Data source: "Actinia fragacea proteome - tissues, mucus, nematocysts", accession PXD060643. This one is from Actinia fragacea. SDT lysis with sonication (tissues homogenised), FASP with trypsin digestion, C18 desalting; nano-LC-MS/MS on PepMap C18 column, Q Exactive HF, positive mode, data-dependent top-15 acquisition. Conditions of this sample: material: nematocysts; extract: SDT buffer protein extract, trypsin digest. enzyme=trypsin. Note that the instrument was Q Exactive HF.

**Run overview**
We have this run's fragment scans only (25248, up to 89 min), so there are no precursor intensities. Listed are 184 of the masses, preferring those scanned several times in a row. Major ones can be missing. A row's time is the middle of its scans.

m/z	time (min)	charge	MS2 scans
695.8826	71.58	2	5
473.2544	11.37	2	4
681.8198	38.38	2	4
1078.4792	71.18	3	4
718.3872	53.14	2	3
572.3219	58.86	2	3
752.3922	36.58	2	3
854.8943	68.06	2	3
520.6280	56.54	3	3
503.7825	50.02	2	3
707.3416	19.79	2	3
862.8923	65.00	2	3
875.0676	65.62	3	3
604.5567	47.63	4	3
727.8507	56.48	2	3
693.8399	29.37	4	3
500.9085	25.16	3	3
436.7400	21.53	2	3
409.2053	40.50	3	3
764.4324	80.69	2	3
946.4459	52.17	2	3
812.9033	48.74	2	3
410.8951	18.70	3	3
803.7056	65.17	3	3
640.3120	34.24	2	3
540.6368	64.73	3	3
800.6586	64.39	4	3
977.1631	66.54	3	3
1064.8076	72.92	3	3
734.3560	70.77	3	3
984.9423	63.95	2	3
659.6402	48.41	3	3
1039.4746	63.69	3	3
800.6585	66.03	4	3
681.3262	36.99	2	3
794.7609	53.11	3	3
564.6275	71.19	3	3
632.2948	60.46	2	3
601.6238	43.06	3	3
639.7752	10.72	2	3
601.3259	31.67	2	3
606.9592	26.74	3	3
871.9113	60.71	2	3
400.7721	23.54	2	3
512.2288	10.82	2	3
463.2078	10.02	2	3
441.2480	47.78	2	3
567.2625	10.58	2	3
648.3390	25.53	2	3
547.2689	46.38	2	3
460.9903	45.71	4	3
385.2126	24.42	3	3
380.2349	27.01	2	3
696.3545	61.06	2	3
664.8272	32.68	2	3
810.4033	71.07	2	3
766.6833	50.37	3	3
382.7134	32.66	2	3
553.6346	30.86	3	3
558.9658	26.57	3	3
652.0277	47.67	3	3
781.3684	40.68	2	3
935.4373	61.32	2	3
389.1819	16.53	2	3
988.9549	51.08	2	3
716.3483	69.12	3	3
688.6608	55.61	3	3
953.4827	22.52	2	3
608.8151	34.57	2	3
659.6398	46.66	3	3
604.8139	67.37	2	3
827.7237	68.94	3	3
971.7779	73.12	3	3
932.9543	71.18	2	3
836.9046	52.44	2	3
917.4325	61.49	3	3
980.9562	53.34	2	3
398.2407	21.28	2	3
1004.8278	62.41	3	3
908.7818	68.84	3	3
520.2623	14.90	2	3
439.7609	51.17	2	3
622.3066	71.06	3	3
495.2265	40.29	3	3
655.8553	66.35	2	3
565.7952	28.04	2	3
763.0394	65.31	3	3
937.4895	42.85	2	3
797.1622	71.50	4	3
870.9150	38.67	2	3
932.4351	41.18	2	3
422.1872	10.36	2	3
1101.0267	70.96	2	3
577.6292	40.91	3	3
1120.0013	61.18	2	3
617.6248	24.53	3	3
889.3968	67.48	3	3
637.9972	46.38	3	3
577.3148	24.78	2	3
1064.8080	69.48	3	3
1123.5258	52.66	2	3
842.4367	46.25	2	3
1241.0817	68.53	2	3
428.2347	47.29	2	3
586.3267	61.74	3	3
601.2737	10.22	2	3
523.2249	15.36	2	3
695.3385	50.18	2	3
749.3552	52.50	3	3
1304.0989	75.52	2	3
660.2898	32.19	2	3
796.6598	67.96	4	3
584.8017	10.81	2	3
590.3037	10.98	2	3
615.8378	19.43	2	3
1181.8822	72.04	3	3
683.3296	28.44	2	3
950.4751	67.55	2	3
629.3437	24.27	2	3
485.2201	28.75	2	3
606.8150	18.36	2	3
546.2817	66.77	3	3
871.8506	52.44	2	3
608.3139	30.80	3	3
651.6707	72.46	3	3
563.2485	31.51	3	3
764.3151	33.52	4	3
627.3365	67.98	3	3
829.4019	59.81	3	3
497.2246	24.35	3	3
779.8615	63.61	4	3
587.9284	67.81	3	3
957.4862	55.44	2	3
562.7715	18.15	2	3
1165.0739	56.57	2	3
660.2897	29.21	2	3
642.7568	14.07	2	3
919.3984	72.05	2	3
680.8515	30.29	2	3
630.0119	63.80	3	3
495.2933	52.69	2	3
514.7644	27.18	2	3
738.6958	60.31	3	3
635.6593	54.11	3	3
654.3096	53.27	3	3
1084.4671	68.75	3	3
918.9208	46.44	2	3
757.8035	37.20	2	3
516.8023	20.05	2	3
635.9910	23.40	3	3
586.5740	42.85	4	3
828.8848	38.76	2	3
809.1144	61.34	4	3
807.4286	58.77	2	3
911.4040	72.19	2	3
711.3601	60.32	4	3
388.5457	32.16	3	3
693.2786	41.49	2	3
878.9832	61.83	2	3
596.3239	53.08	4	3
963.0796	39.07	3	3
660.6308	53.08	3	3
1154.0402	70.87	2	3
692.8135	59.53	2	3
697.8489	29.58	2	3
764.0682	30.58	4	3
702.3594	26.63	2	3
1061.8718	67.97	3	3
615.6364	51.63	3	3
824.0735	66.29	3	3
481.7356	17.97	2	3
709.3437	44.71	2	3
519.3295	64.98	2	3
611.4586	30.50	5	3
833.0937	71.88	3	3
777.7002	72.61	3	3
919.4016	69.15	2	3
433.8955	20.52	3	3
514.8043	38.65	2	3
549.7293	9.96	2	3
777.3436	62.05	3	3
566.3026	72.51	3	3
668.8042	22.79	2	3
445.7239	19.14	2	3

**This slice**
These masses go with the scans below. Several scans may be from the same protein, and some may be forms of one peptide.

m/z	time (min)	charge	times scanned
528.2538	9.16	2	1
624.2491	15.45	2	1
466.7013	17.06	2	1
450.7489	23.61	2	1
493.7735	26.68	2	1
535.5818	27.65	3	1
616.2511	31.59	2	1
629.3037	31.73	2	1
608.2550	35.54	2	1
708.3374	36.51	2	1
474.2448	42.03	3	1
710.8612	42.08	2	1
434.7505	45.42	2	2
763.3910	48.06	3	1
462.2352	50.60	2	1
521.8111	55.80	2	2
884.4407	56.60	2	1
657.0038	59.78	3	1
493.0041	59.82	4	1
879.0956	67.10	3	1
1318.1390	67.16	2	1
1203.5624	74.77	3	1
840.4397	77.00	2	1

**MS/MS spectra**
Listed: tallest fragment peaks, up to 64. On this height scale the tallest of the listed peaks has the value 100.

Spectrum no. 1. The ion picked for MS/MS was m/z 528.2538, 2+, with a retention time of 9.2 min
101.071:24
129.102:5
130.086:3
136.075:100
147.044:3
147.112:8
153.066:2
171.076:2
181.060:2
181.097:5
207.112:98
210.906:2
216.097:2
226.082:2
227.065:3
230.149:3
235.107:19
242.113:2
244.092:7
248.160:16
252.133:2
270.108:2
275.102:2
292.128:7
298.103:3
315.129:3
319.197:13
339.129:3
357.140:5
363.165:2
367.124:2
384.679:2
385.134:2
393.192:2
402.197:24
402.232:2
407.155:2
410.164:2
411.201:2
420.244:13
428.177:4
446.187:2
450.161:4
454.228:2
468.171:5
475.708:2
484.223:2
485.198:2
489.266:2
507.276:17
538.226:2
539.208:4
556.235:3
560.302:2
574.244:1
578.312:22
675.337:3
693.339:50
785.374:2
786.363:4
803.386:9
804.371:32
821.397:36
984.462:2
Peaks accounted for: y1 +K 147.112 | y2 +T 248.160 | y3 +A 319.197 | y4 +T 420.244 | y5 +S 507.276 | y6 +A 578.312 | y7 +D 693.339 | y8 +Q 821.397 | y8++ 411.201 | y9 +Y 984.462 | b2 +AY 235.107 | b3 +Q 363.165 | y1-H2O 129.102 | y1-NH3 130.086 | y2-H2O 230.149 | y4-H2O 402.232 | y5-H2O 489.266 | y6-H2O 560.302 | y8-H2O 803.386 | y8-NH3 804.371 | y8-H2O++ 402.197 | y9-NH3++ 484.223 | a2 207.112 | internal QD-CO 216.097 | internal QD 244.092 | internal YQ 292.128 | internal QDA 315.129 | internal YQD 407.155 | immonium Q 101.071 | immonium Y 136.075
Top candidate: AYQDASTATK [99%]
Protein: 14-3-3-like protein 2 (LOC116301142, A0A6P8IGQ7, Actinia tenebrosa)

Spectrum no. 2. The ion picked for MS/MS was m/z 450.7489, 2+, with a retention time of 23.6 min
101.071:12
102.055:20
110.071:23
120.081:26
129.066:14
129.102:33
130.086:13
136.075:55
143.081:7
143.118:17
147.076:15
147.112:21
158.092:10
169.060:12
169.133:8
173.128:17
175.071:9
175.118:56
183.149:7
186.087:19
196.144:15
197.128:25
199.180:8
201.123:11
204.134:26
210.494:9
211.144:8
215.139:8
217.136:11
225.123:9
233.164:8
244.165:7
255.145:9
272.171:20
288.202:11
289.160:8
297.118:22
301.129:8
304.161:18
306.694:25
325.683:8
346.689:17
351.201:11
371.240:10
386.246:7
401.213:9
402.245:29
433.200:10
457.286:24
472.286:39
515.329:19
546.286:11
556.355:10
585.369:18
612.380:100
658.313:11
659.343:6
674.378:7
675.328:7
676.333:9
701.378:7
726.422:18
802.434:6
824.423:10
Peaks accounted for: y1 +R 175.118 | y2 +N 289.160 | y3 +L 402.245 | y4 +L 515.329 | y5 +P 612.380 | y5++ 306.694 | y6 +N 726.422 | b2 +SS 175.071 | y1-NH3 158.092 | a2 147.076
Top candidate: SSNPLLNR [95%]
Protein: non-specific serine/threonine protein kinase (LOC116305785, A0A6P8IX08, Actinia tenebrosa)

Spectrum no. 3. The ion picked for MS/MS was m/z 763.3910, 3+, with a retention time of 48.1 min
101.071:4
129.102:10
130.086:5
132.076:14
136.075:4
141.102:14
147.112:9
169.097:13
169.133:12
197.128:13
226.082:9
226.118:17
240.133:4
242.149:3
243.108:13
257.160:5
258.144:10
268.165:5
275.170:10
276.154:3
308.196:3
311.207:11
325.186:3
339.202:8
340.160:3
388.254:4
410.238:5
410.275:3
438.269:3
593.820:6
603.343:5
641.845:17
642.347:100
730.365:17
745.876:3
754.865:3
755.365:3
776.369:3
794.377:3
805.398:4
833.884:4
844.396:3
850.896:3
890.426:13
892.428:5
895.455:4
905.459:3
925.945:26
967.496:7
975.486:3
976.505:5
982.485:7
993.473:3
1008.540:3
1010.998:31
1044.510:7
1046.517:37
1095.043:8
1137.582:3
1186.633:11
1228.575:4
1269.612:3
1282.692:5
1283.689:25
Peaks accounted for: y1 +K 147.112 | y2 +Q 275.170 | y3 +L 388.254 | y5 +NT 603.343 | y7 +SD 805.398 | y8 +S 892.428 | y9 +T 993.473 | y13++ 776.369 | y14++ +D 833.884 | y15++ +I 890.426 | y16++ +A 925.945 | y17++ +L 982.485 | y18++ +G 1010.998 | y19++ +A 1046.517 | y20++ +P 1095.043 | y20+++ 730.365 | b2 +VP 197.128 | b3 +A 268.165 | b4 +G 325.186 | b5 +L 438.269 | y1-H2O 129.102 | y1-NH3 130.086 | y2-H2O 257.160 | y2-NH3 258.144 | a2 169.133 | a5 410.275 | internal PAG 226.118 | internal AGL 242.149 | internal PAGL 339.202 | internal PAGLA 410.238 | immonium Q 101.071
Top candidate: VPAGLAIDRLC[Carbamidomethyl]ETSSDNTLQK [99%]
Protein: Cuticle collagen 1-like (LOC116299669, A0A6P8IDG1, Actinia tenebrosa)

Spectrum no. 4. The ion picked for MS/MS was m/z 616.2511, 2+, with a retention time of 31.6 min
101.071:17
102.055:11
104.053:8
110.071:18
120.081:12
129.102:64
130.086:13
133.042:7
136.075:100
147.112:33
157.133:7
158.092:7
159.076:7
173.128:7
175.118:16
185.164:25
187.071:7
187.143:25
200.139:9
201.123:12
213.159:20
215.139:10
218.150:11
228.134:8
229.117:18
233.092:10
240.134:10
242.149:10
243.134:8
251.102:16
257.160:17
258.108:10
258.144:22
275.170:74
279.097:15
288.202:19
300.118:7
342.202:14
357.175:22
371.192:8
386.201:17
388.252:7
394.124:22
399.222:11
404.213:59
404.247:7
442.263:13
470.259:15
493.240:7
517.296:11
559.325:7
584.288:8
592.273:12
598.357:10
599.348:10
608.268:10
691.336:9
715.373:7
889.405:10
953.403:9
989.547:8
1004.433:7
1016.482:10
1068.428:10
Peaks accounted for: y1 +K 147.112 | y2 +Q 275.170 | y4 +AM[Oxidation] 493.240 | y5 +D 608.268 | y8 +DMV 953.403 | y9 +D 1068.428 | b2 +YD 279.097 | b3 +D 394.124 | y1-H2O 129.102 | y1-NH3 130.086 | y2-H2O 257.160 | y2-NH3 258.144 | y8-CH4SO 889.405 | y9-CH4SO 1004.433 | a2 251.102 | immonium Q 101.071 | immonium M 104.053 | immonium Y 136.075
Top candidate: YDDMVDAM[Oxidation]QK [50%]; else YDDM[Oxidation]VDAMQK [50%]
The site of the modification is ambiguous.
Protein: 14-3-3-like protein 2 (LOC116301142, A0A6P8IGQ7, Actinia tenebrosa)

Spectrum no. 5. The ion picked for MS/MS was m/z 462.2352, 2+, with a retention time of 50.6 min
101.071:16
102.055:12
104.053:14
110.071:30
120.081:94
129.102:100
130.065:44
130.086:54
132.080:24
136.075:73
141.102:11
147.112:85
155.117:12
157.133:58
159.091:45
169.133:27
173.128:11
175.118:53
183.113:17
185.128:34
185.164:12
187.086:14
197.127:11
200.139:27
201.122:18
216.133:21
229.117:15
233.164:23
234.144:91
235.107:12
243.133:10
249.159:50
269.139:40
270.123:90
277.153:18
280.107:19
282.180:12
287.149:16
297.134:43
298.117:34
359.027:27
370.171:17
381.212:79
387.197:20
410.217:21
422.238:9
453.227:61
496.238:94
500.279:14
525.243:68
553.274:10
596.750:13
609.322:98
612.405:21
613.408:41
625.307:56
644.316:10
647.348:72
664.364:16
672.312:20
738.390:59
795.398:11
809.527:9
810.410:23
Peaks accounted for: y1 +K 147.112 | y2 +S 234.144 | y3 +F 381.212 | y4 +D 496.238 | y5 +L 609.322 | y6 +W 795.398 | y1-H2O 129.102 | y1-NH3 130.086 | y2-H2O 216.133 | b2-H2O 297.134 | b2-NH3 298.117 | b3-H2O 410.217 | b4-H2O 525.243 | b5-H2O 672.312 | a1 101.071 | a2 287.149 | parent-H2O++ 453.227 | internal LD-CO 201.122 | internal LD 229.117 | internal FS 235.107 | immonium F 120.081 | immonium W 159.091
Top candidate: QWLDFSK [99%]
Protein: chitinase (LOC116307000, A0A6P8J0J2, Actinia tenebrosa)

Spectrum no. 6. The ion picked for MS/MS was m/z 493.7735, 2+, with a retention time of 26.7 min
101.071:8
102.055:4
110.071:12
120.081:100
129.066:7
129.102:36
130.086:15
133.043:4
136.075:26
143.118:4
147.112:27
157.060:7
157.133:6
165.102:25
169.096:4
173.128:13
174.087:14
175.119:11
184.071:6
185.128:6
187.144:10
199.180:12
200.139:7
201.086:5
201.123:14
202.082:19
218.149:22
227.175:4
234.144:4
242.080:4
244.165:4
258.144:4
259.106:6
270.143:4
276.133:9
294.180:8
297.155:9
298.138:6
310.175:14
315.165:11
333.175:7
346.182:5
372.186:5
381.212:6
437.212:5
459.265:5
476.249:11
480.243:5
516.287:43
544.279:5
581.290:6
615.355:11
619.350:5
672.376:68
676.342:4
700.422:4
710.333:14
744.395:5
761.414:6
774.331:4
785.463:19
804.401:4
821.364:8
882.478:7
Peaks accounted for: y1 +R 175.119 | y3 +NG 346.182 | y4 +I 459.265 | y5 +G 516.287 | y6 +V 615.355 | y7 +G 672.376 | y8 +L 785.463 | b2 +NS 202.082 | b3 +L 315.165 | b4 +G 372.186 | b2-H2O 184.071 | b3-H2O 297.155 | b3-NH3 298.138 | a2 174.087 | internal SLG 258.144
Top candidate: NSLGVGINGR [99%]
Protein: non-specific serine/threonine protein kinase (LOC116305785, A0A6P8IX08, Actinia tenebrosa)

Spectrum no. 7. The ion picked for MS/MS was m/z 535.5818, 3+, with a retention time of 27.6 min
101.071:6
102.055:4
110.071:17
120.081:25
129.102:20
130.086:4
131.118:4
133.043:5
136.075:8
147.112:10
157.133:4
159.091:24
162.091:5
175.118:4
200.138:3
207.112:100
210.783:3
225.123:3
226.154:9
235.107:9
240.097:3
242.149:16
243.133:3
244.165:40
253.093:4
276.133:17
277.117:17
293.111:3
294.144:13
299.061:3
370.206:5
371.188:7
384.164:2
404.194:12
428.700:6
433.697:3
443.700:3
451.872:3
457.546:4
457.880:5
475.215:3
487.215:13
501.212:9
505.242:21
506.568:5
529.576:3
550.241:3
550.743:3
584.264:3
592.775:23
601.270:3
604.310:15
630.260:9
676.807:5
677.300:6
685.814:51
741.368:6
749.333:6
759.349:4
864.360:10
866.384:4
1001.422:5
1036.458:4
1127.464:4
Peaks accounted for: y1 +K 147.112 | y2 +P 244.165 | y3 +C[Carbamidomethyl] 404.194 | y4 +T 505.242 | y5 +V 604.310 | y6 +H 741.368 | y6++ 371.188 | y7++ +D 428.700 | y10++ +GRD 592.775 | y11++ +W 685.814 | y11+++ 457.546 | y12++ +F 759.349 | y12+++ 506.568 | b2 +SF 235.107 | b6 749.333 | b7 +D 864.360 | b8 +H 1001.422 | b8++ 501.212 | b9++ +V 550.743 | b10++ +T 601.270 | y1-H2O 129.102 | y1-NH3 130.086 | y2-H2O 226.154 | y5-NH3++ 294.144 | y10-NH3++ 584.264 | y11-H2O++ 676.807 | y11-NH3++ 677.300 | a2 207.112 | parent-H2O+++ 529.576 | internal DH 253.093 | immonium H 110.071 | immonium F 120.081 | immonium C(cam) 133.043 | immonium W 159.091 | y11+++ isotope 457.880
Top candidate: SFWGRDDHVTC[Carbamidomethyl]PK [99%]
Protein: Cuticle collagen 1-like (LOC116299669, A0A6P8IDG1, Actinia tenebrosa)

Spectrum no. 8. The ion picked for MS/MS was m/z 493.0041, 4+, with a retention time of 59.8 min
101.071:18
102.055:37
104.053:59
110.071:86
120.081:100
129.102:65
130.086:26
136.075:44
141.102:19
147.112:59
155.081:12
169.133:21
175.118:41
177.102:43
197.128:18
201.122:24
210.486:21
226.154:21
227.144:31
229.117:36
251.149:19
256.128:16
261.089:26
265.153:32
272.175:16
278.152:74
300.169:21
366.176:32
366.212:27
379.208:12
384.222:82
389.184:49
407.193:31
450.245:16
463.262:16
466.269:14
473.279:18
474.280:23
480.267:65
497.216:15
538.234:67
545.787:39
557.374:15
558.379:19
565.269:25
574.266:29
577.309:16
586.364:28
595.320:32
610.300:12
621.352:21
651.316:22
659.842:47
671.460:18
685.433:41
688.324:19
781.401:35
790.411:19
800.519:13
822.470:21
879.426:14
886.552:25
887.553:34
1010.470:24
Peaks accounted for: y1 +K 147.112 | y2 +M 278.152 | y3 +E 407.193 | y4 +M 538.234 | y5 +I 651.316 | y7 +VE 879.426 | y8 +M 1010.470 | y9++ +H 574.266 | y11++ +DL 688.324 | b2 +KP 226.154 | b4 +GT 384.222 | b8 822.470 | b9++ +H 480.267 | b10++ +M 545.787 | b11++ +V 595.320 | b12++ +E 659.842 | y1-H2O 129.102 | y1-NH3 130.086 | y3-H2O 389.184 | b4-H2O 366.212 | b5-H2O 463.262 | internal PG 155.081 | internal ID-CO 201.122 | internal ID 229.117 | internal LH 251.149 | internal PGT 256.128 | internal ME 261.089 | internal DLH 366.176 | internal DLHM 497.216 | immonium E 102.055 | immonium M 104.053 | immonium H 110.071
Top candidate: KPGTPIDLHMVEIMEMK [99%]
Protein: T-complex protein 1 subunit zeta-like (LOC116290380, A0A6P8HKX7, Actinia tenebrosa)

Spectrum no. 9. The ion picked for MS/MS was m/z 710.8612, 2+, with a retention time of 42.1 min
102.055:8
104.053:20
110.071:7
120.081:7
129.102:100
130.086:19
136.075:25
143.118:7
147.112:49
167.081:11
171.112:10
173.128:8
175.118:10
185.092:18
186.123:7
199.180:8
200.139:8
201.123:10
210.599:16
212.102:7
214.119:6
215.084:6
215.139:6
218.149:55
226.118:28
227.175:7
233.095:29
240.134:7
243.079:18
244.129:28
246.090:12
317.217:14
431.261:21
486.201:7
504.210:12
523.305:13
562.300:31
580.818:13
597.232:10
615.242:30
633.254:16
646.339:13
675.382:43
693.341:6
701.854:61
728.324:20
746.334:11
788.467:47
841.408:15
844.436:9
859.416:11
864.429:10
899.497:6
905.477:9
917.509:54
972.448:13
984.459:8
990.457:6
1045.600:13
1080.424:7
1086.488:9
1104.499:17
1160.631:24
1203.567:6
Peaks accounted for: y1 +K 147.112 | y2 +A 218.149 | y3 +V 317.217 | y4 +N 431.261 | y5 +M 562.300 | y6 +L 675.382 | y7 +I 788.467 | y8 +E 917.509 | y9 +K 1045.600 | y9++ 523.305 | y10 +D 1160.631 | y10++ 580.818 | y11++ +M 646.339 | b4 504.210 | b5 +E 633.254 | b6 +I 746.334 | b7 +L 859.416 | b8 +M 990.457 | b9 +N 1104.499 | b10 +V 1203.567 | y1-H2O 129.102 | y1-NH3 130.086 | y2-H2O 200.139 | y2-NH3 201.123 | y8-H2O 899.497 | b2-H2O 243.079 | b4-H2O 486.201 | b5-H2O 615.242 | b6-H2O 728.324 | b7-H2O 841.408 | b8-H2O 972.448 | b9-H2O 1086.488 | a1 102.055 | a2 233.095 | parent-H2O++ 701.854 | internal VA-CO 143.118 | internal VA 171.112 | internal NV-CO 186.123 | internal IL-CO 199.180 | internal NV 214.119 | internal IL 227.175 | internal DK 244.129 | internal MN 246.090 | immonium M 104.053
Top candidate: EMDKEILMNVAK [99%]
Protein: T-complex protein 1 subunit zeta-like (LOC116290380, A0A6P8HKX7, Actinia tenebrosa)

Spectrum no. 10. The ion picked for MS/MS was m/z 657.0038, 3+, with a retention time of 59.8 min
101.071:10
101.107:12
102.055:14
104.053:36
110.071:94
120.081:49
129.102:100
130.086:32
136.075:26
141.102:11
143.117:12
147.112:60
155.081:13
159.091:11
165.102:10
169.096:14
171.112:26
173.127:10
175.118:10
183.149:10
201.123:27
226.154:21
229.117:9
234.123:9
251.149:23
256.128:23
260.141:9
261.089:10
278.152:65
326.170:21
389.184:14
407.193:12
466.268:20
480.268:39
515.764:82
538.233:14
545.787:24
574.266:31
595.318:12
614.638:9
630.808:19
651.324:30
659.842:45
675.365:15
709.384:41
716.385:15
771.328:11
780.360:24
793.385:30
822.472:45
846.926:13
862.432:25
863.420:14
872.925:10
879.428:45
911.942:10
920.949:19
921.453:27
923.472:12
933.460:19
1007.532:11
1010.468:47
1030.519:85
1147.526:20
Same neutral mass as scan 8, at another charge and at about the same time. Recurring here: scan 8's y1, y2, y3, y4, y5, y7, y8 and y9++.
Peaks accounted for: y1 +K 147.112 | y2 +M 278.152 | y3 +E 407.193 | y4 +M 538.233 | y5 +I 651.324 | y6 +E 780.360 | y7 +V 879.428 | y8 +M 1010.468 | y9 +H 1147.526 | y9++ 574.266 | y10++ +L 630.808 | y13++ +PID 793.385 | y16++ +PGT 920.949 | b2 +KP 226.154 | b7 709.384 | b8 +L 822.472 | b9++ +H 480.268 | b10++ +M 545.787 | b11++ +V 595.318 | b12++ +E 659.842 | b13++ +I 716.385 | b16++ +MEM 911.942 | y1-H2O 129.102 | y1-NH3 130.086 | y2-H2O 260.141 | y3-H2O 389.184 | y15-H2O++ 863.420 | a1 101.107 | internal PG 155.081 | internal ID-CO 201.123 | internal ID 229.117 | internal LH 251.149 | internal PGT 256.128 | internal ME 261.089 | internal PID 326.170 | immonium E 102.055 | immonium M 104.053 | immonium H 110.071 | y16++ isotope 921.453
Top candidate: KPGTPIDLHMVEIMEMK [99%]
Protein: T-complex protein 1 subunit zeta-like (LOC116290380, A0A6P8HKX7, Actinia tenebrosa)

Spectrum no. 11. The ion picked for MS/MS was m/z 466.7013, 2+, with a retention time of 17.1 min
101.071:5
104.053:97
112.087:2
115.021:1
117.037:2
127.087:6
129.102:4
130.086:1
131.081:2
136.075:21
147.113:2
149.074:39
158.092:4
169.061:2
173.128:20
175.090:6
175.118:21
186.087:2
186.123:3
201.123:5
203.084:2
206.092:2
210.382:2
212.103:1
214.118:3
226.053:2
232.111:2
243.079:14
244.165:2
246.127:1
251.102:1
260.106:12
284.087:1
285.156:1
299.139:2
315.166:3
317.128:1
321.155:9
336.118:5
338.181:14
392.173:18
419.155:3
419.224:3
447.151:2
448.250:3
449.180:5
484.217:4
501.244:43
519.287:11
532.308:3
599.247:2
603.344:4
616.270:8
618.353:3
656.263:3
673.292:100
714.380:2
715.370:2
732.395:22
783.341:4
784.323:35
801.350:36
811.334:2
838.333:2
Peaks accounted for: y1 +R 175.118 | y2 +Y 338.181 | y3 +Y 501.244 | y4 +D 616.270 | y5 +G 673.292 | y6 +Q 801.350 | b2 +MQ 260.106 | b3 +G 317.128 | y1-NH3 158.092 | y2-NH3 321.155 | y3-NH3 484.217 | y4-NH3 599.247 | y5-NH3 656.263 | y6-H2O 783.341 | y6-NH3 784.323 | y6-H2O++ 392.173 | b2-NH3 243.079 | a2 232.111 | internal QG 186.087 | internal GDY 336.118 | immonium Q 101.071 | immonium M 104.053 | immonium R-NH3 112.087 | immonium Y 136.075
Top candidate: MQGDYYR [99%]
Protein: 14-3-3-like protein 2 (LOC116301142, A0A6P8IGQ7, Actinia tenebrosa)

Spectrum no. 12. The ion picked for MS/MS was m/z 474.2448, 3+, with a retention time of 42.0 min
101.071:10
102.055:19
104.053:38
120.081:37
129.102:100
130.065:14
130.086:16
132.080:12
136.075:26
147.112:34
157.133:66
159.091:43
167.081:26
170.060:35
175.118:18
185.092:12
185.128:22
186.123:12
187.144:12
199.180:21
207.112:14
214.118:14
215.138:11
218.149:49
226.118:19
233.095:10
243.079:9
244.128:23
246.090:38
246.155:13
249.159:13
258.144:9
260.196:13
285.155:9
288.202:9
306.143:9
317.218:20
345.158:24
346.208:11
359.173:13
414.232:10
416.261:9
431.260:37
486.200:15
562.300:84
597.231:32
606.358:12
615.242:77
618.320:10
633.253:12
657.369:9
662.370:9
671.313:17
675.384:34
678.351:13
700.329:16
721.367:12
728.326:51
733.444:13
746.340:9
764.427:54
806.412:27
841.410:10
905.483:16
Same neutral mass as scan 9, at another charge and at about the same time. The peaks in common include that scan's b5, b6, y1, y2, y3, y4, y5 and y6.
Peaks accounted for: y1 +K 147.112 | y2 +A 218.149 | y3 +V 317.218 | y4 +N 431.260 | y5 +M 562.300 | y6 +L 675.384 | b5 633.253 | b6 +I 746.340 | y1-H2O 129.102 | y1-NH3 130.086 | y4-NH3 414.232 | b2-H2O 243.079 | b4-H2O 486.200 | b5-H2O 615.242 | b6-H2O 728.326 | b7-H2O 841.410 | a1 102.055 | a2 233.095 | internal NVA 285.155 | internal MNV 345.158 | internal LMN 359.173 | immonium M 104.053
Top candidate: EMDKEILMNVAK [99%]
Protein: T-complex protein 1 subunit zeta-like (LOC116290380, A0A6P8HKX7, Actinia tenebrosa)

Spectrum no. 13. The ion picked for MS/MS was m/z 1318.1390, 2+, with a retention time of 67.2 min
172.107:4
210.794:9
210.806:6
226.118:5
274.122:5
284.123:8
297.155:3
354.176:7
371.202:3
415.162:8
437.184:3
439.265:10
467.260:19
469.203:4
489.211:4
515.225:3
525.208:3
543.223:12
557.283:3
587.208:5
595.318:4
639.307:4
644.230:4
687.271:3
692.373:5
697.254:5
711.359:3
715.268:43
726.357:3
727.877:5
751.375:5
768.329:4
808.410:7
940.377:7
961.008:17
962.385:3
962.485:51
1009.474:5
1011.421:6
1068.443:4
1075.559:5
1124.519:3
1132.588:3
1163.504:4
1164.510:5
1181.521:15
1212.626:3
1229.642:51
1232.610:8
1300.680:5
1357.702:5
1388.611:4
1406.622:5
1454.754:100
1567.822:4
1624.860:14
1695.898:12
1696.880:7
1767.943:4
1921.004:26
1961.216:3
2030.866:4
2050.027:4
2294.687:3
Peaks accounted for: y5 557.283 | y7 +PG 711.359 | y8 +P 808.410 | y10 +PG 962.485 | y11 +L 1075.559 | y12 +G 1132.588 | y13 +P 1229.642 | y14 +A 1300.680 | y15 +G 1357.702 | y16 +P 1454.754 | y16++ 727.877 | y17 +L 1567.822 | y18 +G 1624.860 | y19 +A 1695.898 | y22 +PGA 1921.004 | y22++ 961.008 | b6 587.208 | b7 +G 644.230 | b8 +A 715.268 | b11 +PGA 940.377 | b12 +A 1011.421 | b13 +G 1068.443 | b14 +L 1181.521 | b17 +PGA 1406.622 | y13-NH3 1212.626 | b8-H2O 697.254 | b14-H2O 1163.504 | b17-H2O 1388.611 | a8 687.271 | internal GAP 226.118 | internal PGE 284.123 | internal APGA 297.155 | internal PGAAG 354.176 | internal PGEM 415.162 | internal PGAAGL 467.260 | internal PGEMGA 543.223 | b14-H2O isotope 1164.510
Top candidate: GDPGEMGAPGAAGLPGAPGLPGPPGPMGPR [99%]
Protein: Cuticle collagen 1-like (LOC116299669, A0A6P8IDG1, Actinia tenebrosa)

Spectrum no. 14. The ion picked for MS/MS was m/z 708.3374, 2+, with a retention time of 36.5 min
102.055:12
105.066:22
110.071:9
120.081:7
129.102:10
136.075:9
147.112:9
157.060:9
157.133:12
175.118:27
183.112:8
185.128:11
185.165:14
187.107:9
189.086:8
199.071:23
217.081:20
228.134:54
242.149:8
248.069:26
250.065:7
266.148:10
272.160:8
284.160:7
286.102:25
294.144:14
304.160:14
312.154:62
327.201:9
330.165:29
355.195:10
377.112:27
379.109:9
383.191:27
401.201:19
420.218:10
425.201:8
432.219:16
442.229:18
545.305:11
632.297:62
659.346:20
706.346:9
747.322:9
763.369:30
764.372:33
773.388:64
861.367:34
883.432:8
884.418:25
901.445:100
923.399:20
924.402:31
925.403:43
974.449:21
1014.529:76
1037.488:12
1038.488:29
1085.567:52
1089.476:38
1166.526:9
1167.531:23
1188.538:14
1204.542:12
Peaks accounted for: y1 +R 175.118 | y4 +SAS 420.218 | y6 +PN[Deamidated] 632.297 | y7 +D 747.322 | y8 +N 861.367 | y9 +I 974.449 | y10 +D 1089.476 | y11 +V 1188.538 | b2 +LN 228.134 | b3 +V 327.201 | b4 +D 442.229 | b4-NH3 425.201
Top candidate: LNVDINDPN[Deamidated]SASR [95%]
Protein: Myelin transcription factor 1-like protein (LOC116295369, A0A6P8HUE4, Actinia tenebrosa)

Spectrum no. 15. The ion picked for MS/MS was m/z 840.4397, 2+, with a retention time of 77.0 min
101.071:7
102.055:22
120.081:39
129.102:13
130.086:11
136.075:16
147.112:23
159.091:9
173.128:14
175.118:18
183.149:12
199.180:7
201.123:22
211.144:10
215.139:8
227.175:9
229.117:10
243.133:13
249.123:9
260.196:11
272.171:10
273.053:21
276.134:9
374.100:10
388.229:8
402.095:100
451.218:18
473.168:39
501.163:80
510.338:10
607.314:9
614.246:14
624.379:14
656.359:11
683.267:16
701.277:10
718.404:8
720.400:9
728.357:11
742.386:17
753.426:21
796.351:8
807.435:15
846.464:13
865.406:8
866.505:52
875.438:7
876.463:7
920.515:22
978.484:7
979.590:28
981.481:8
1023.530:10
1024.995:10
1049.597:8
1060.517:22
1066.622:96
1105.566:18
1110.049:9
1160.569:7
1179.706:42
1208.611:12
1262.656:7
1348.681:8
Peaks accounted for: y1 +K 147.112 | y2 +L 260.196 | y4 +HL 510.338 | y5 +N 624.379 | y6 +E 753.426 | y7 +L 866.505 | y8 +L 979.590 | y9 +S 1066.622 | y10 +L 1179.706 | b2 +C[Pyro-carbamidomethyl]E 273.053 | b3 +E 402.095 | b4 +V 501.163 | b5 +L 614.246 | b6 +S 701.277 | y1-H2O 129.102 | y1-NH3 130.086 | y9-NH3 1049.597 | b6-H2O 683.267 | b7-H2O 796.351 | a3 374.100 | a4 473.168 | internal LS-CO 173.128 | internal LL-CO 199.180 | internal LS 201.123 | internal LE-CO 215.139 | internal LL 227.175 | internal EV 229.117 | internal LE 243.133 | immonium E 102.055
Top candidate: C[Pyro-carbamidomethyl]EEVLSLLENHLLK [75%]
Protein: 14-3-3-like protein 2 (LOC116301142, A0A6P8IGQ7, Actinia tenebrosa), if the peptide is right

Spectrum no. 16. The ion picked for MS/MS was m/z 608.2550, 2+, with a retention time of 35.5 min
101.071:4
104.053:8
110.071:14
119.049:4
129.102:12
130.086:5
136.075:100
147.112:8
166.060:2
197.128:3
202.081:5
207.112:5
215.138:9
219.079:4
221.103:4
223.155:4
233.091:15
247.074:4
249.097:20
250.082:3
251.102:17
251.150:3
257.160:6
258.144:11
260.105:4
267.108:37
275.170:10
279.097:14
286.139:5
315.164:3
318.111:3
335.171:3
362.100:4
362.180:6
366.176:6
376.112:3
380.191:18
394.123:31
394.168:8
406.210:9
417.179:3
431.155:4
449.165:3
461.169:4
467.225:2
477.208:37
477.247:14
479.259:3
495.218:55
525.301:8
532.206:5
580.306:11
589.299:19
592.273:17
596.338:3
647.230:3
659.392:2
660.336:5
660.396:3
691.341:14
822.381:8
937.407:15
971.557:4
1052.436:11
Peaks accounted for: y1 +K 147.112 | y2 +Q 275.170 | y3 +M 406.210 | y4 +A 477.247 | y5 +D 592.273 | y6 +V 691.341 | y7 +M 822.381 | y8 +D 937.407 | y9 +D 1052.436 | b2 +YD 279.097 | b3 +D 394.123 | y1-H2O 129.102 | y1-NH3 130.086 | y2-H2O 257.160 | y2-NH3 258.144 | b3-H2O 376.112 | a2 251.102 | internal DM-CO 219.079 | internal DM 247.074 | internal MQ 260.105 | internal VDA 286.139 | internal DAM 318.111 | internal DDM 362.100 | internal MVDA 417.179 | internal DDMV 461.169 | immonium Q 101.071 | immonium M 104.053 | immonium Y 136.075
Top candidate: YDDMVDAMQK [99%]
Protein: 14-3-3-like protein 2 (LOC116301142, A0A6P8IGQ7, Actinia tenebrosa)

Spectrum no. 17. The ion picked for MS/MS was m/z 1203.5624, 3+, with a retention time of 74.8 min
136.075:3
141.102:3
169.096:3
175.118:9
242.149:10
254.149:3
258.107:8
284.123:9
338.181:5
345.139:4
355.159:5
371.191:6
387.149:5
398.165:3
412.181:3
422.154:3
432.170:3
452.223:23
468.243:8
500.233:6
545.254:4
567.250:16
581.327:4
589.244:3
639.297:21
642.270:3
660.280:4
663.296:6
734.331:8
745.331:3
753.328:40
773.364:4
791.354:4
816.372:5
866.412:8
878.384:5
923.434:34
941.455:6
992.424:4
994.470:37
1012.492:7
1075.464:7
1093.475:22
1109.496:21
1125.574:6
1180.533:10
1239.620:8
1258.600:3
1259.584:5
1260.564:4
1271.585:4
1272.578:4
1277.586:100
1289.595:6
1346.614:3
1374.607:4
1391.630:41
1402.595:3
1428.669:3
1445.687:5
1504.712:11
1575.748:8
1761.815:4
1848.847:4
Peaks accounted for: y1 +R 175.118 | y2 +Y 338.181 | y3 +N 452.223 | y4 +D 567.250 | y5 +W 753.328 | y6 +I 866.412 | y7 +G 923.434 | y8 +A 994.470 | y9 +D 1109.496 | y10 +A 1180.533 | y11 +P 1277.586 | y11++ 639.297 | y12 +N 1391.630 | y13 +L 1504.712 | y14 +A 1575.748 | y16 +GE 1761.815 | y17 +S 1848.847 | y24++ 1258.600 | b2 +LQ 242.149 | b3 +E 371.191 | b4 +E 500.233 | b5 +Y 663.296 | b6 +A 734.331 | b7 +G 791.354 | b8 +S 878.384 | b9 +N 992.424 | b10 +T 1093.475 | b12 +PV 1289.595 | b13 +G 1346.614 | b14 +V 1445.687 | y11-H2O 1259.584 | y11-NH3 1260.564 | y12-NH3 1374.607 | b10-H2O 1075.464 | b12-H2O 1271.585 | b12-NH3 1272.578 | b14-NH3 1428.669 | internal PA-CO 141.102 | internal PA 169.096 | internal PVG 254.149 | internal QE 258.107 | internal PAD 284.123 | internal SGEA 345.139 | internal PADA 355.159 | internal QEE 387.149 | internal NPAD 398.165 | internal PADAG 412.181 | internal EEY 422.154 | internal PVGVD 468.243 | internal PVGVDL 581.327 | immonium Y 136.075
Top candidate: LQEEYAGSNTPVGVDLSSGEALNPADAGIWDNYR [99%]
Protein: T-complex protein 1 subunit zeta-like (LOC116290380, A0A6P8HKX7, Actinia tenebrosa)

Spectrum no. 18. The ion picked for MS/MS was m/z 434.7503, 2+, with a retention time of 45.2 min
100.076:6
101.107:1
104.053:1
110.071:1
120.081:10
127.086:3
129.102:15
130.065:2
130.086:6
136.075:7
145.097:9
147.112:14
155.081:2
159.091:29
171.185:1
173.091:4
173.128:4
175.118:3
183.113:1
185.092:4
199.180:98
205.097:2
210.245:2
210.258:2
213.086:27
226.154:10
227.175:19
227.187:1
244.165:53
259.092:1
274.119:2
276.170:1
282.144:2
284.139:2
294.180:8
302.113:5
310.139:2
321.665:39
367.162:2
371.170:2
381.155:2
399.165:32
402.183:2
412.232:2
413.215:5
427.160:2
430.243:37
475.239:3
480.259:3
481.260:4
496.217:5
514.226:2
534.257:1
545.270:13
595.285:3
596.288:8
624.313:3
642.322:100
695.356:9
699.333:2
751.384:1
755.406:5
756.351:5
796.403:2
Peaks accounted for: y1 +K 147.112 | y2 +P 244.165 | y3 +W 430.243 | y4 +D 545.270 | y5 +P 642.322 | y5++ 321.665 | y6 +L 755.406 | b2 +IL 227.175 | y1-H2O 129.102 | y1-NH3 130.086 | y2-H2O 226.154 | y3-H2O 412.232 | y3-NH3 413.215 | y5-H2O 624.313 | a2 199.180 | internal PD-CO 185.092 | internal PD 213.086 | internal DW-CO 274.119 | internal WP 284.139 | internal DW 302.113 | internal PDW 399.165 | internal PDWP 496.217 | immonium K 101.107 | immonium W 159.091
Top candidate: ILPDWPK [99%]
Protein: Cuticle collagen 1-like (LOC116299669, A0A6P8IDG1, Actinia tenebrosa)

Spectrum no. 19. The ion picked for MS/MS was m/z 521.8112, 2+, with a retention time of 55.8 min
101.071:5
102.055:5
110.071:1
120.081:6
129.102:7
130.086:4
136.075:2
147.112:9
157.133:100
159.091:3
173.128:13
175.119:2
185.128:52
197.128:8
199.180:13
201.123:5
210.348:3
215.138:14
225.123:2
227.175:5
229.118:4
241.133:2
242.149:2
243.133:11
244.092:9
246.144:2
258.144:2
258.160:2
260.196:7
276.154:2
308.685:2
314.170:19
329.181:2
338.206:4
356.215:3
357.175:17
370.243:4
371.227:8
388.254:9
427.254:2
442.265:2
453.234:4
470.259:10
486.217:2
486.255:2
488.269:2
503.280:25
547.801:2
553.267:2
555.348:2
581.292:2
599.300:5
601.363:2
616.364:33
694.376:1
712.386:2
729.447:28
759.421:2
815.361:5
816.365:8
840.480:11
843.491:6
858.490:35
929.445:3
Peaks accounted for: y1 +K 147.112 | y2 +I 260.196 | y3 +Q 388.254 | y4 +D 503.280 | y5 +L 616.364 | y5++ 308.685 | y6 +I 729.447 | y7 +E 858.490 | b2 +AL 185.128 | b3 +E 314.170 | b4 +I 427.254 | y1-H2O 129.102 | y1-NH3 130.086 | y3-H2O 370.243 | y3-NH3 371.227 | y4-NH3 486.255 | y7-H2O 840.480 | a2 157.133 | internal IL-CO 199.180 | internal LD-CO 201.123 | internal LE-CO 215.138 | internal LE-H2O 225.123 | internal IL 227.175 | internal LD 229.118 | internal QI 242.149 | internal LE 243.133 | internal DQ 244.092 | internal LEI-H2O 338.206 | internal LEI 356.215 | internal LDQ 357.175 | internal ILDQ 470.259 | immonium Q 101.071 | immonium E 102.055
Top candidate: ALEILDQIK [99%]
Protein: T-complex protein 1 subunit zeta-like (LOC116290380, A0A6P8HKX7, Actinia tenebrosa)

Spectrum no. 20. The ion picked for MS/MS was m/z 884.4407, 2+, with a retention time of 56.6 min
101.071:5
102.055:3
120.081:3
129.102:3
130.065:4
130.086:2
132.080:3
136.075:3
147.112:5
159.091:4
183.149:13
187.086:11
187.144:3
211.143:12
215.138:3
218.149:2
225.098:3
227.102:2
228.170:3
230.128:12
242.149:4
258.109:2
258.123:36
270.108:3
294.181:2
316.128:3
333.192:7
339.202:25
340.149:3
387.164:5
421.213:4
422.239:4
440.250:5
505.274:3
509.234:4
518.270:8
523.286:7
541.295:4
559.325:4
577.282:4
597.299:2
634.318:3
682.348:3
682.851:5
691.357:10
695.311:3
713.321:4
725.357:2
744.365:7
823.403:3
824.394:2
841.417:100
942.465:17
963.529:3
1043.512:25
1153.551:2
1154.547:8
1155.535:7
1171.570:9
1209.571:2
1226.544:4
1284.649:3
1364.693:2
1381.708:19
Peaks accounted for: y1 +K 147.112 | y2 +W 333.192 | y4 +GQ 518.270 | y6 +PE 744.365 | y7 +P 841.417 | y7++ 421.213 | y8 +T 942.465 | y9 +T 1043.512 | y10 +Q 1171.570 | y11 +L 1284.649 | y12 +P 1381.708 | y12++ 691.357 | b2 +AW 258.123 | b3 +E 387.164 | b5 +PL 597.299 | b6 +Q 725.357 | y1-H2O 129.102 | y1-NH3 130.086 | y7-H2O 823.403 | y7-NH3 824.394 | y10-H2O 1153.551 | y10-NH3 1154.547 | y10-H2O++ 577.282 | y11-NH3++ 634.318 | y12-H2O++ 682.348 | a2 230.128 | internal PL-CO 183.149 | internal PL 211.143 | internal EP 227.102 | internal LQ 242.149 | internal WE 316.128 | internal PLQ 339.202 | internal PLQT 440.250 | internal PPEGQ 509.234 | internal PLQTT 541.295 | internal PPEGQW 695.311 | immonium Q 101.071 | immonium E 102.055 | immonium W 159.091
Top candidate: AWEPLQTTPPEGQWK [99%]
Protein: NADH dehydrogenase [ubiquinone] 1 alpha subcomplex subunit 5-like (LOC116286644, A0A6P8H8H6, Actinia tenebrosa)

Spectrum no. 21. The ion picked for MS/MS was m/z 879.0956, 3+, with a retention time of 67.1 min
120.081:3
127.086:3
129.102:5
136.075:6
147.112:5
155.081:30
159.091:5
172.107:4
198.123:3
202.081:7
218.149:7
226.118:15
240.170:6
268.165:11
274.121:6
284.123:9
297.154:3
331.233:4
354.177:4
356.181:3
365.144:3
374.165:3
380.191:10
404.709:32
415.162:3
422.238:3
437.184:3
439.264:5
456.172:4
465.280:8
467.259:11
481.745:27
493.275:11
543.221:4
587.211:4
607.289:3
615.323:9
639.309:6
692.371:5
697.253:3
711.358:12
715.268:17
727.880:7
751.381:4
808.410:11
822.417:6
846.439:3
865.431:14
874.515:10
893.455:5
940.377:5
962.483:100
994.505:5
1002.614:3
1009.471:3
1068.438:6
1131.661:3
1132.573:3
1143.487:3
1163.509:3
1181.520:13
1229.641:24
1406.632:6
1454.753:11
Same neutral mass as scan 13, in a different charge state and at about the same time. Shared peaks include scan 13's b14, b17, y7, y8, y10, y13, y16 and y16++.
Peaks accounted for: y7 711.358 | y7++ 356.181 | y8 +P 808.410 | y8++ 404.709 | y9 +G 865.431 | y10 +P 962.483 | y10++ 481.745 | y13 +PGL 1229.641 | y13++ 615.323 | y16 +PGA 1454.753 | y16++ 727.880 | b5 456.172 | b6 +M 587.211 | b8 +GA 715.268 | b11 +PGA 940.377 | b13 +AG 1068.438 | b14 +L 1181.520 | b17 +PGA 1406.632 | b8-H2O 697.253 | b14-H2O 1163.509 | internal PG-CO 127.086 | internal PG 155.081 | internal GAP 226.118 | internal GLP 268.165 | internal PGE 284.123 | internal APGA 297.154 | internal PGAAG 354.177 | internal PGAPG 380.191 | internal PGEM 415.162 | internal PGLPG 422.238 | internal PGAAGL 467.259 | internal PGAPGL 493.275 | internal PGEMGA 543.221
Top candidate: GDPGEMGAPGAAGLPGAPGLPGPPGPMGPR [90%]
Protein: Cuticle collagen 1-like (LOC116299669, A0A6P8IDG1, Actinia tenebrosa)

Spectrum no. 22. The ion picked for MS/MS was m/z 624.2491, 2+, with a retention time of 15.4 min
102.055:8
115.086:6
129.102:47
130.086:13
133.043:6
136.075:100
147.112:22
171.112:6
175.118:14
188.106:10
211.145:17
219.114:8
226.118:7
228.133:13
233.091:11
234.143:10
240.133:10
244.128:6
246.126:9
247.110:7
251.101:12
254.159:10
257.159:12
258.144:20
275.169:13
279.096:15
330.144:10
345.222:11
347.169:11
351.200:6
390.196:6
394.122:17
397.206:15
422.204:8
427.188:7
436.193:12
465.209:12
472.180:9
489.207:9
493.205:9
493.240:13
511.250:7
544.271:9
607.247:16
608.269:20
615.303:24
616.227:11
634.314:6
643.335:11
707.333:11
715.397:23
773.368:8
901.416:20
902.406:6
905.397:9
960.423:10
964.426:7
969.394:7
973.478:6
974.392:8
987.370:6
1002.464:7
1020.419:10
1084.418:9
Compared with scan 16, this peptide measures about 31.99 Da heavier. Shared peaks include scan 16's b2, b3, y1 and y2. Shifted by that mass: scan 16's y8 to 969.394, y9 to 1084.418.
Peaks accounted for: y1 +K 147.112 | y2 +Q 275.169 | y3 +M[Oxidation] 422.204 | y4 +A 493.240 | y5 +D 608.269 | y6 +V 707.333 | y8 +DM[Oxidation] 969.394 | y9 +D 1084.418 | b2 +YD 279.096 | b3 +D 394.122 | y1-H2O 129.102 | y1-NH3 130.086 | y2-H2O 257.159 | y2-NH3 258.144 | y5-CH4SO 544.271 | y6-CH4SO 643.335 | y8-CH4SO 905.397 | y9-CH4SO 1020.419 | a2 251.101 | immonium Y 136.075
Top candidate: YDDM[Oxidation]VDAM[Oxidation]QK [99%]
Protein: 14-3-3-like protein 2 (LOC116301142, A0A6P8IGQ7, Actinia tenebrosa)

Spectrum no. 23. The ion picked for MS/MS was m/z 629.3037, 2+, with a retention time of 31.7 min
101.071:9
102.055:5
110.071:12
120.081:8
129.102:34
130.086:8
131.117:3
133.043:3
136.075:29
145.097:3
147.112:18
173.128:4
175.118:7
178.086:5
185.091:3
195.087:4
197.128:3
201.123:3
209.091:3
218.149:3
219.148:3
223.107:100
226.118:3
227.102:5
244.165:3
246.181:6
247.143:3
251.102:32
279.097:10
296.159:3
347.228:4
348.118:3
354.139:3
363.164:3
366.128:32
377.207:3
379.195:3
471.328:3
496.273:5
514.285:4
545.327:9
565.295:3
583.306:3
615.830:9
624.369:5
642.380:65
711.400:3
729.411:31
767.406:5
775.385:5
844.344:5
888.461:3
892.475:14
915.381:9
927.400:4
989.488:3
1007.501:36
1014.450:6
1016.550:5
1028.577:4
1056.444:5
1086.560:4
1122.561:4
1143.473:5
Peaks accounted for: y1 +K 147.112 | y2 +V 246.181 | y3 +T 347.228 | y5 +PT 545.327 | y6 +P 642.380 | y7 +S 729.411 | y8 +Y 892.475 | y9 +D 1007.501 | b2 +SY 251.102 | b3 +D 366.128 | y1-H2O 129.102 | y1-NH3 130.086 | y6-H2O 624.369 | y7-H2O 711.400 | y9-H2O 989.488 | b3-H2O 348.118 | a2 223.107 | internal TV-CO 173.128 | internal SP 185.091 | internal TV 201.123 | internal YD 279.097 | internal PPT 296.159 | internal PPTTV 496.273 | immonium Y 136.075
Top candidate: SYDYSPPTTVK [99%]
Protein: Myelin transcription factor 1-like protein (LOC116295369, A0A6P8HUE4, Actinia tenebrosa)

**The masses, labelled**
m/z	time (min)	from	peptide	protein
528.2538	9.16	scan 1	AYQDASTATK	14-3-3-like protein 2 (A0A6P8IGQ7)
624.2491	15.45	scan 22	YDDM[Oxidation]VDAM[Oxidation]QK	14-3-3-like protein 2 (A0A6P8IGQ7)
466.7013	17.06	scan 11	MQGDYYR	14-3-3-like protein 2 (A0A6P8IGQ7)
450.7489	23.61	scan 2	SSNPLLNR	non-specific serine/threonine protein kinase (A0A6P8IX08)
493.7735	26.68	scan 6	NSLGVGINGR	non-specific serine/threonine protein kinase (A0A6P8IX08)
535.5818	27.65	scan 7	SFWGRDDHVTC[Carbamidomethyl]PK	Cuticle collagen 1-like (A0A6P8IDG1)
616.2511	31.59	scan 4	YDDMVDAM[Oxidation]QK (site uncertain)	14-3-3-like protein 2 (A0A6P8IGQ7)
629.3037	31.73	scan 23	SYDYSPPTTVK	Myelin transcription factor 1-like protein (A0A6P8HUE4)
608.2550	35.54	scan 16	YDDMVDAMQK	14-3-3-like protein 2 (A0A6P8IGQ7)
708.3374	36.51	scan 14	LNVDINDPN[Deamidated]SASR	Myelin transcription factor 1-like protein (A0A6P8HUE4)
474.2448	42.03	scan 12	EMDKEILMNVAK	T-complex protein 1 subunit zeta-like (A0A6P8HKX7)
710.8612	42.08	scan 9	EMDKEILMNVAK	T-complex protein 1 subunit zeta-like (A0A6P8HKX7)
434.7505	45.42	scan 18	ILPDWPK	Cuticle collagen 1-like (A0A6P8IDG1)
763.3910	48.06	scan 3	VPAGLAIDRLC[Carbamidomethyl]ETSSDNTLQK	Cuticle collagen 1-like (A0A6P8IDG1)
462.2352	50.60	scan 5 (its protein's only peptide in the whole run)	QWLDFSK	chitinase (A0A6P8J0J2) (rests on one peptide)
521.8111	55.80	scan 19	ALEILDQIK	T-complex protein 1 subunit zeta-like (A0A6P8HKX7)
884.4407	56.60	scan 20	AWEPLQTTPPEGQWK	NADH dehydrogenase [ubiquinone] 1 alpha subcomplex subunit 5-like (A0A6P8H8H6)
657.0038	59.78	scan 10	KPGTPIDLHMVEIMEMK	T-complex protein 1 subunit zeta-like (A0A6P8HKX7)
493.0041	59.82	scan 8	KPGTPIDLHMVEIMEMK	T-complex protein 1 subunit zeta-like (A0A6P8HKX7)
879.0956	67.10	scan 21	GDPGEMGAPGAAGLPGAPGLPGPPGPMGPR	Cuticle collagen 1-like (A0A6P8IDG1)
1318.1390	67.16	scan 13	GDPGEMGAPGAAGLPGAPGLPGPPGPMGPR	Cuticle collagen 1-like (A0A6P8IDG1)
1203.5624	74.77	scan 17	LQEEYAGSNTPVGVDLSSGEALNPADAGIWDNYR	T-complex protein 1 subunit zeta-like (A0A6P8HKX7)
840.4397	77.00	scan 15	C[Pyro-carbamidomethyl]EEVLSLLENHLLK (uncertain)	14-3-3-like protein 2 (A0A6P8IGQ7), if the peptide is right

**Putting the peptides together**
- Scans 1, 4, 11, 16 and 22: 3 peptides of 14-3-3-like protein 2 (LOC116301142, A0A6P8IGQ7, Actinia tenebrosa). These scans cover residues 21-30, 129-135 and 156-165 of its 249 residues. Scan 15 may belong here too.
- Scans 2 and 6: 2 peptides of non-specific serine/threonine protein kinase (LOC116305785, A0A6P8IX08, Actinia tenebrosa). These scans cover residues 31-40 and 343-350 of its 356 residues.
- Scans 3, 7, 13, 18 and 21: 4 peptides of Cuticle collagen 1-like (LOC116299669, A0A6P8IDG1, Actinia tenebrosa). These scans cover residues 28-34, 125-154 and 187-220 of its 292 residues.
- Scans 8, 9, 10, 12, 17 and 19: 4 peptides of T-complex protein 1 subunit zeta-like (LOC116290380, A0A6P8HKX7, Actinia tenebrosa). These scans cover residues 130-138, 142-153, 181-197 and 466-499 of its 531 residues.
- Scans 14 and 23: 2 peptides of Myelin transcription factor 1-like protein (LOC116295369, A0A6P8HUE4, Actinia tenebrosa). These scans cover residues 42-52 and 122-134 of its 221 residues.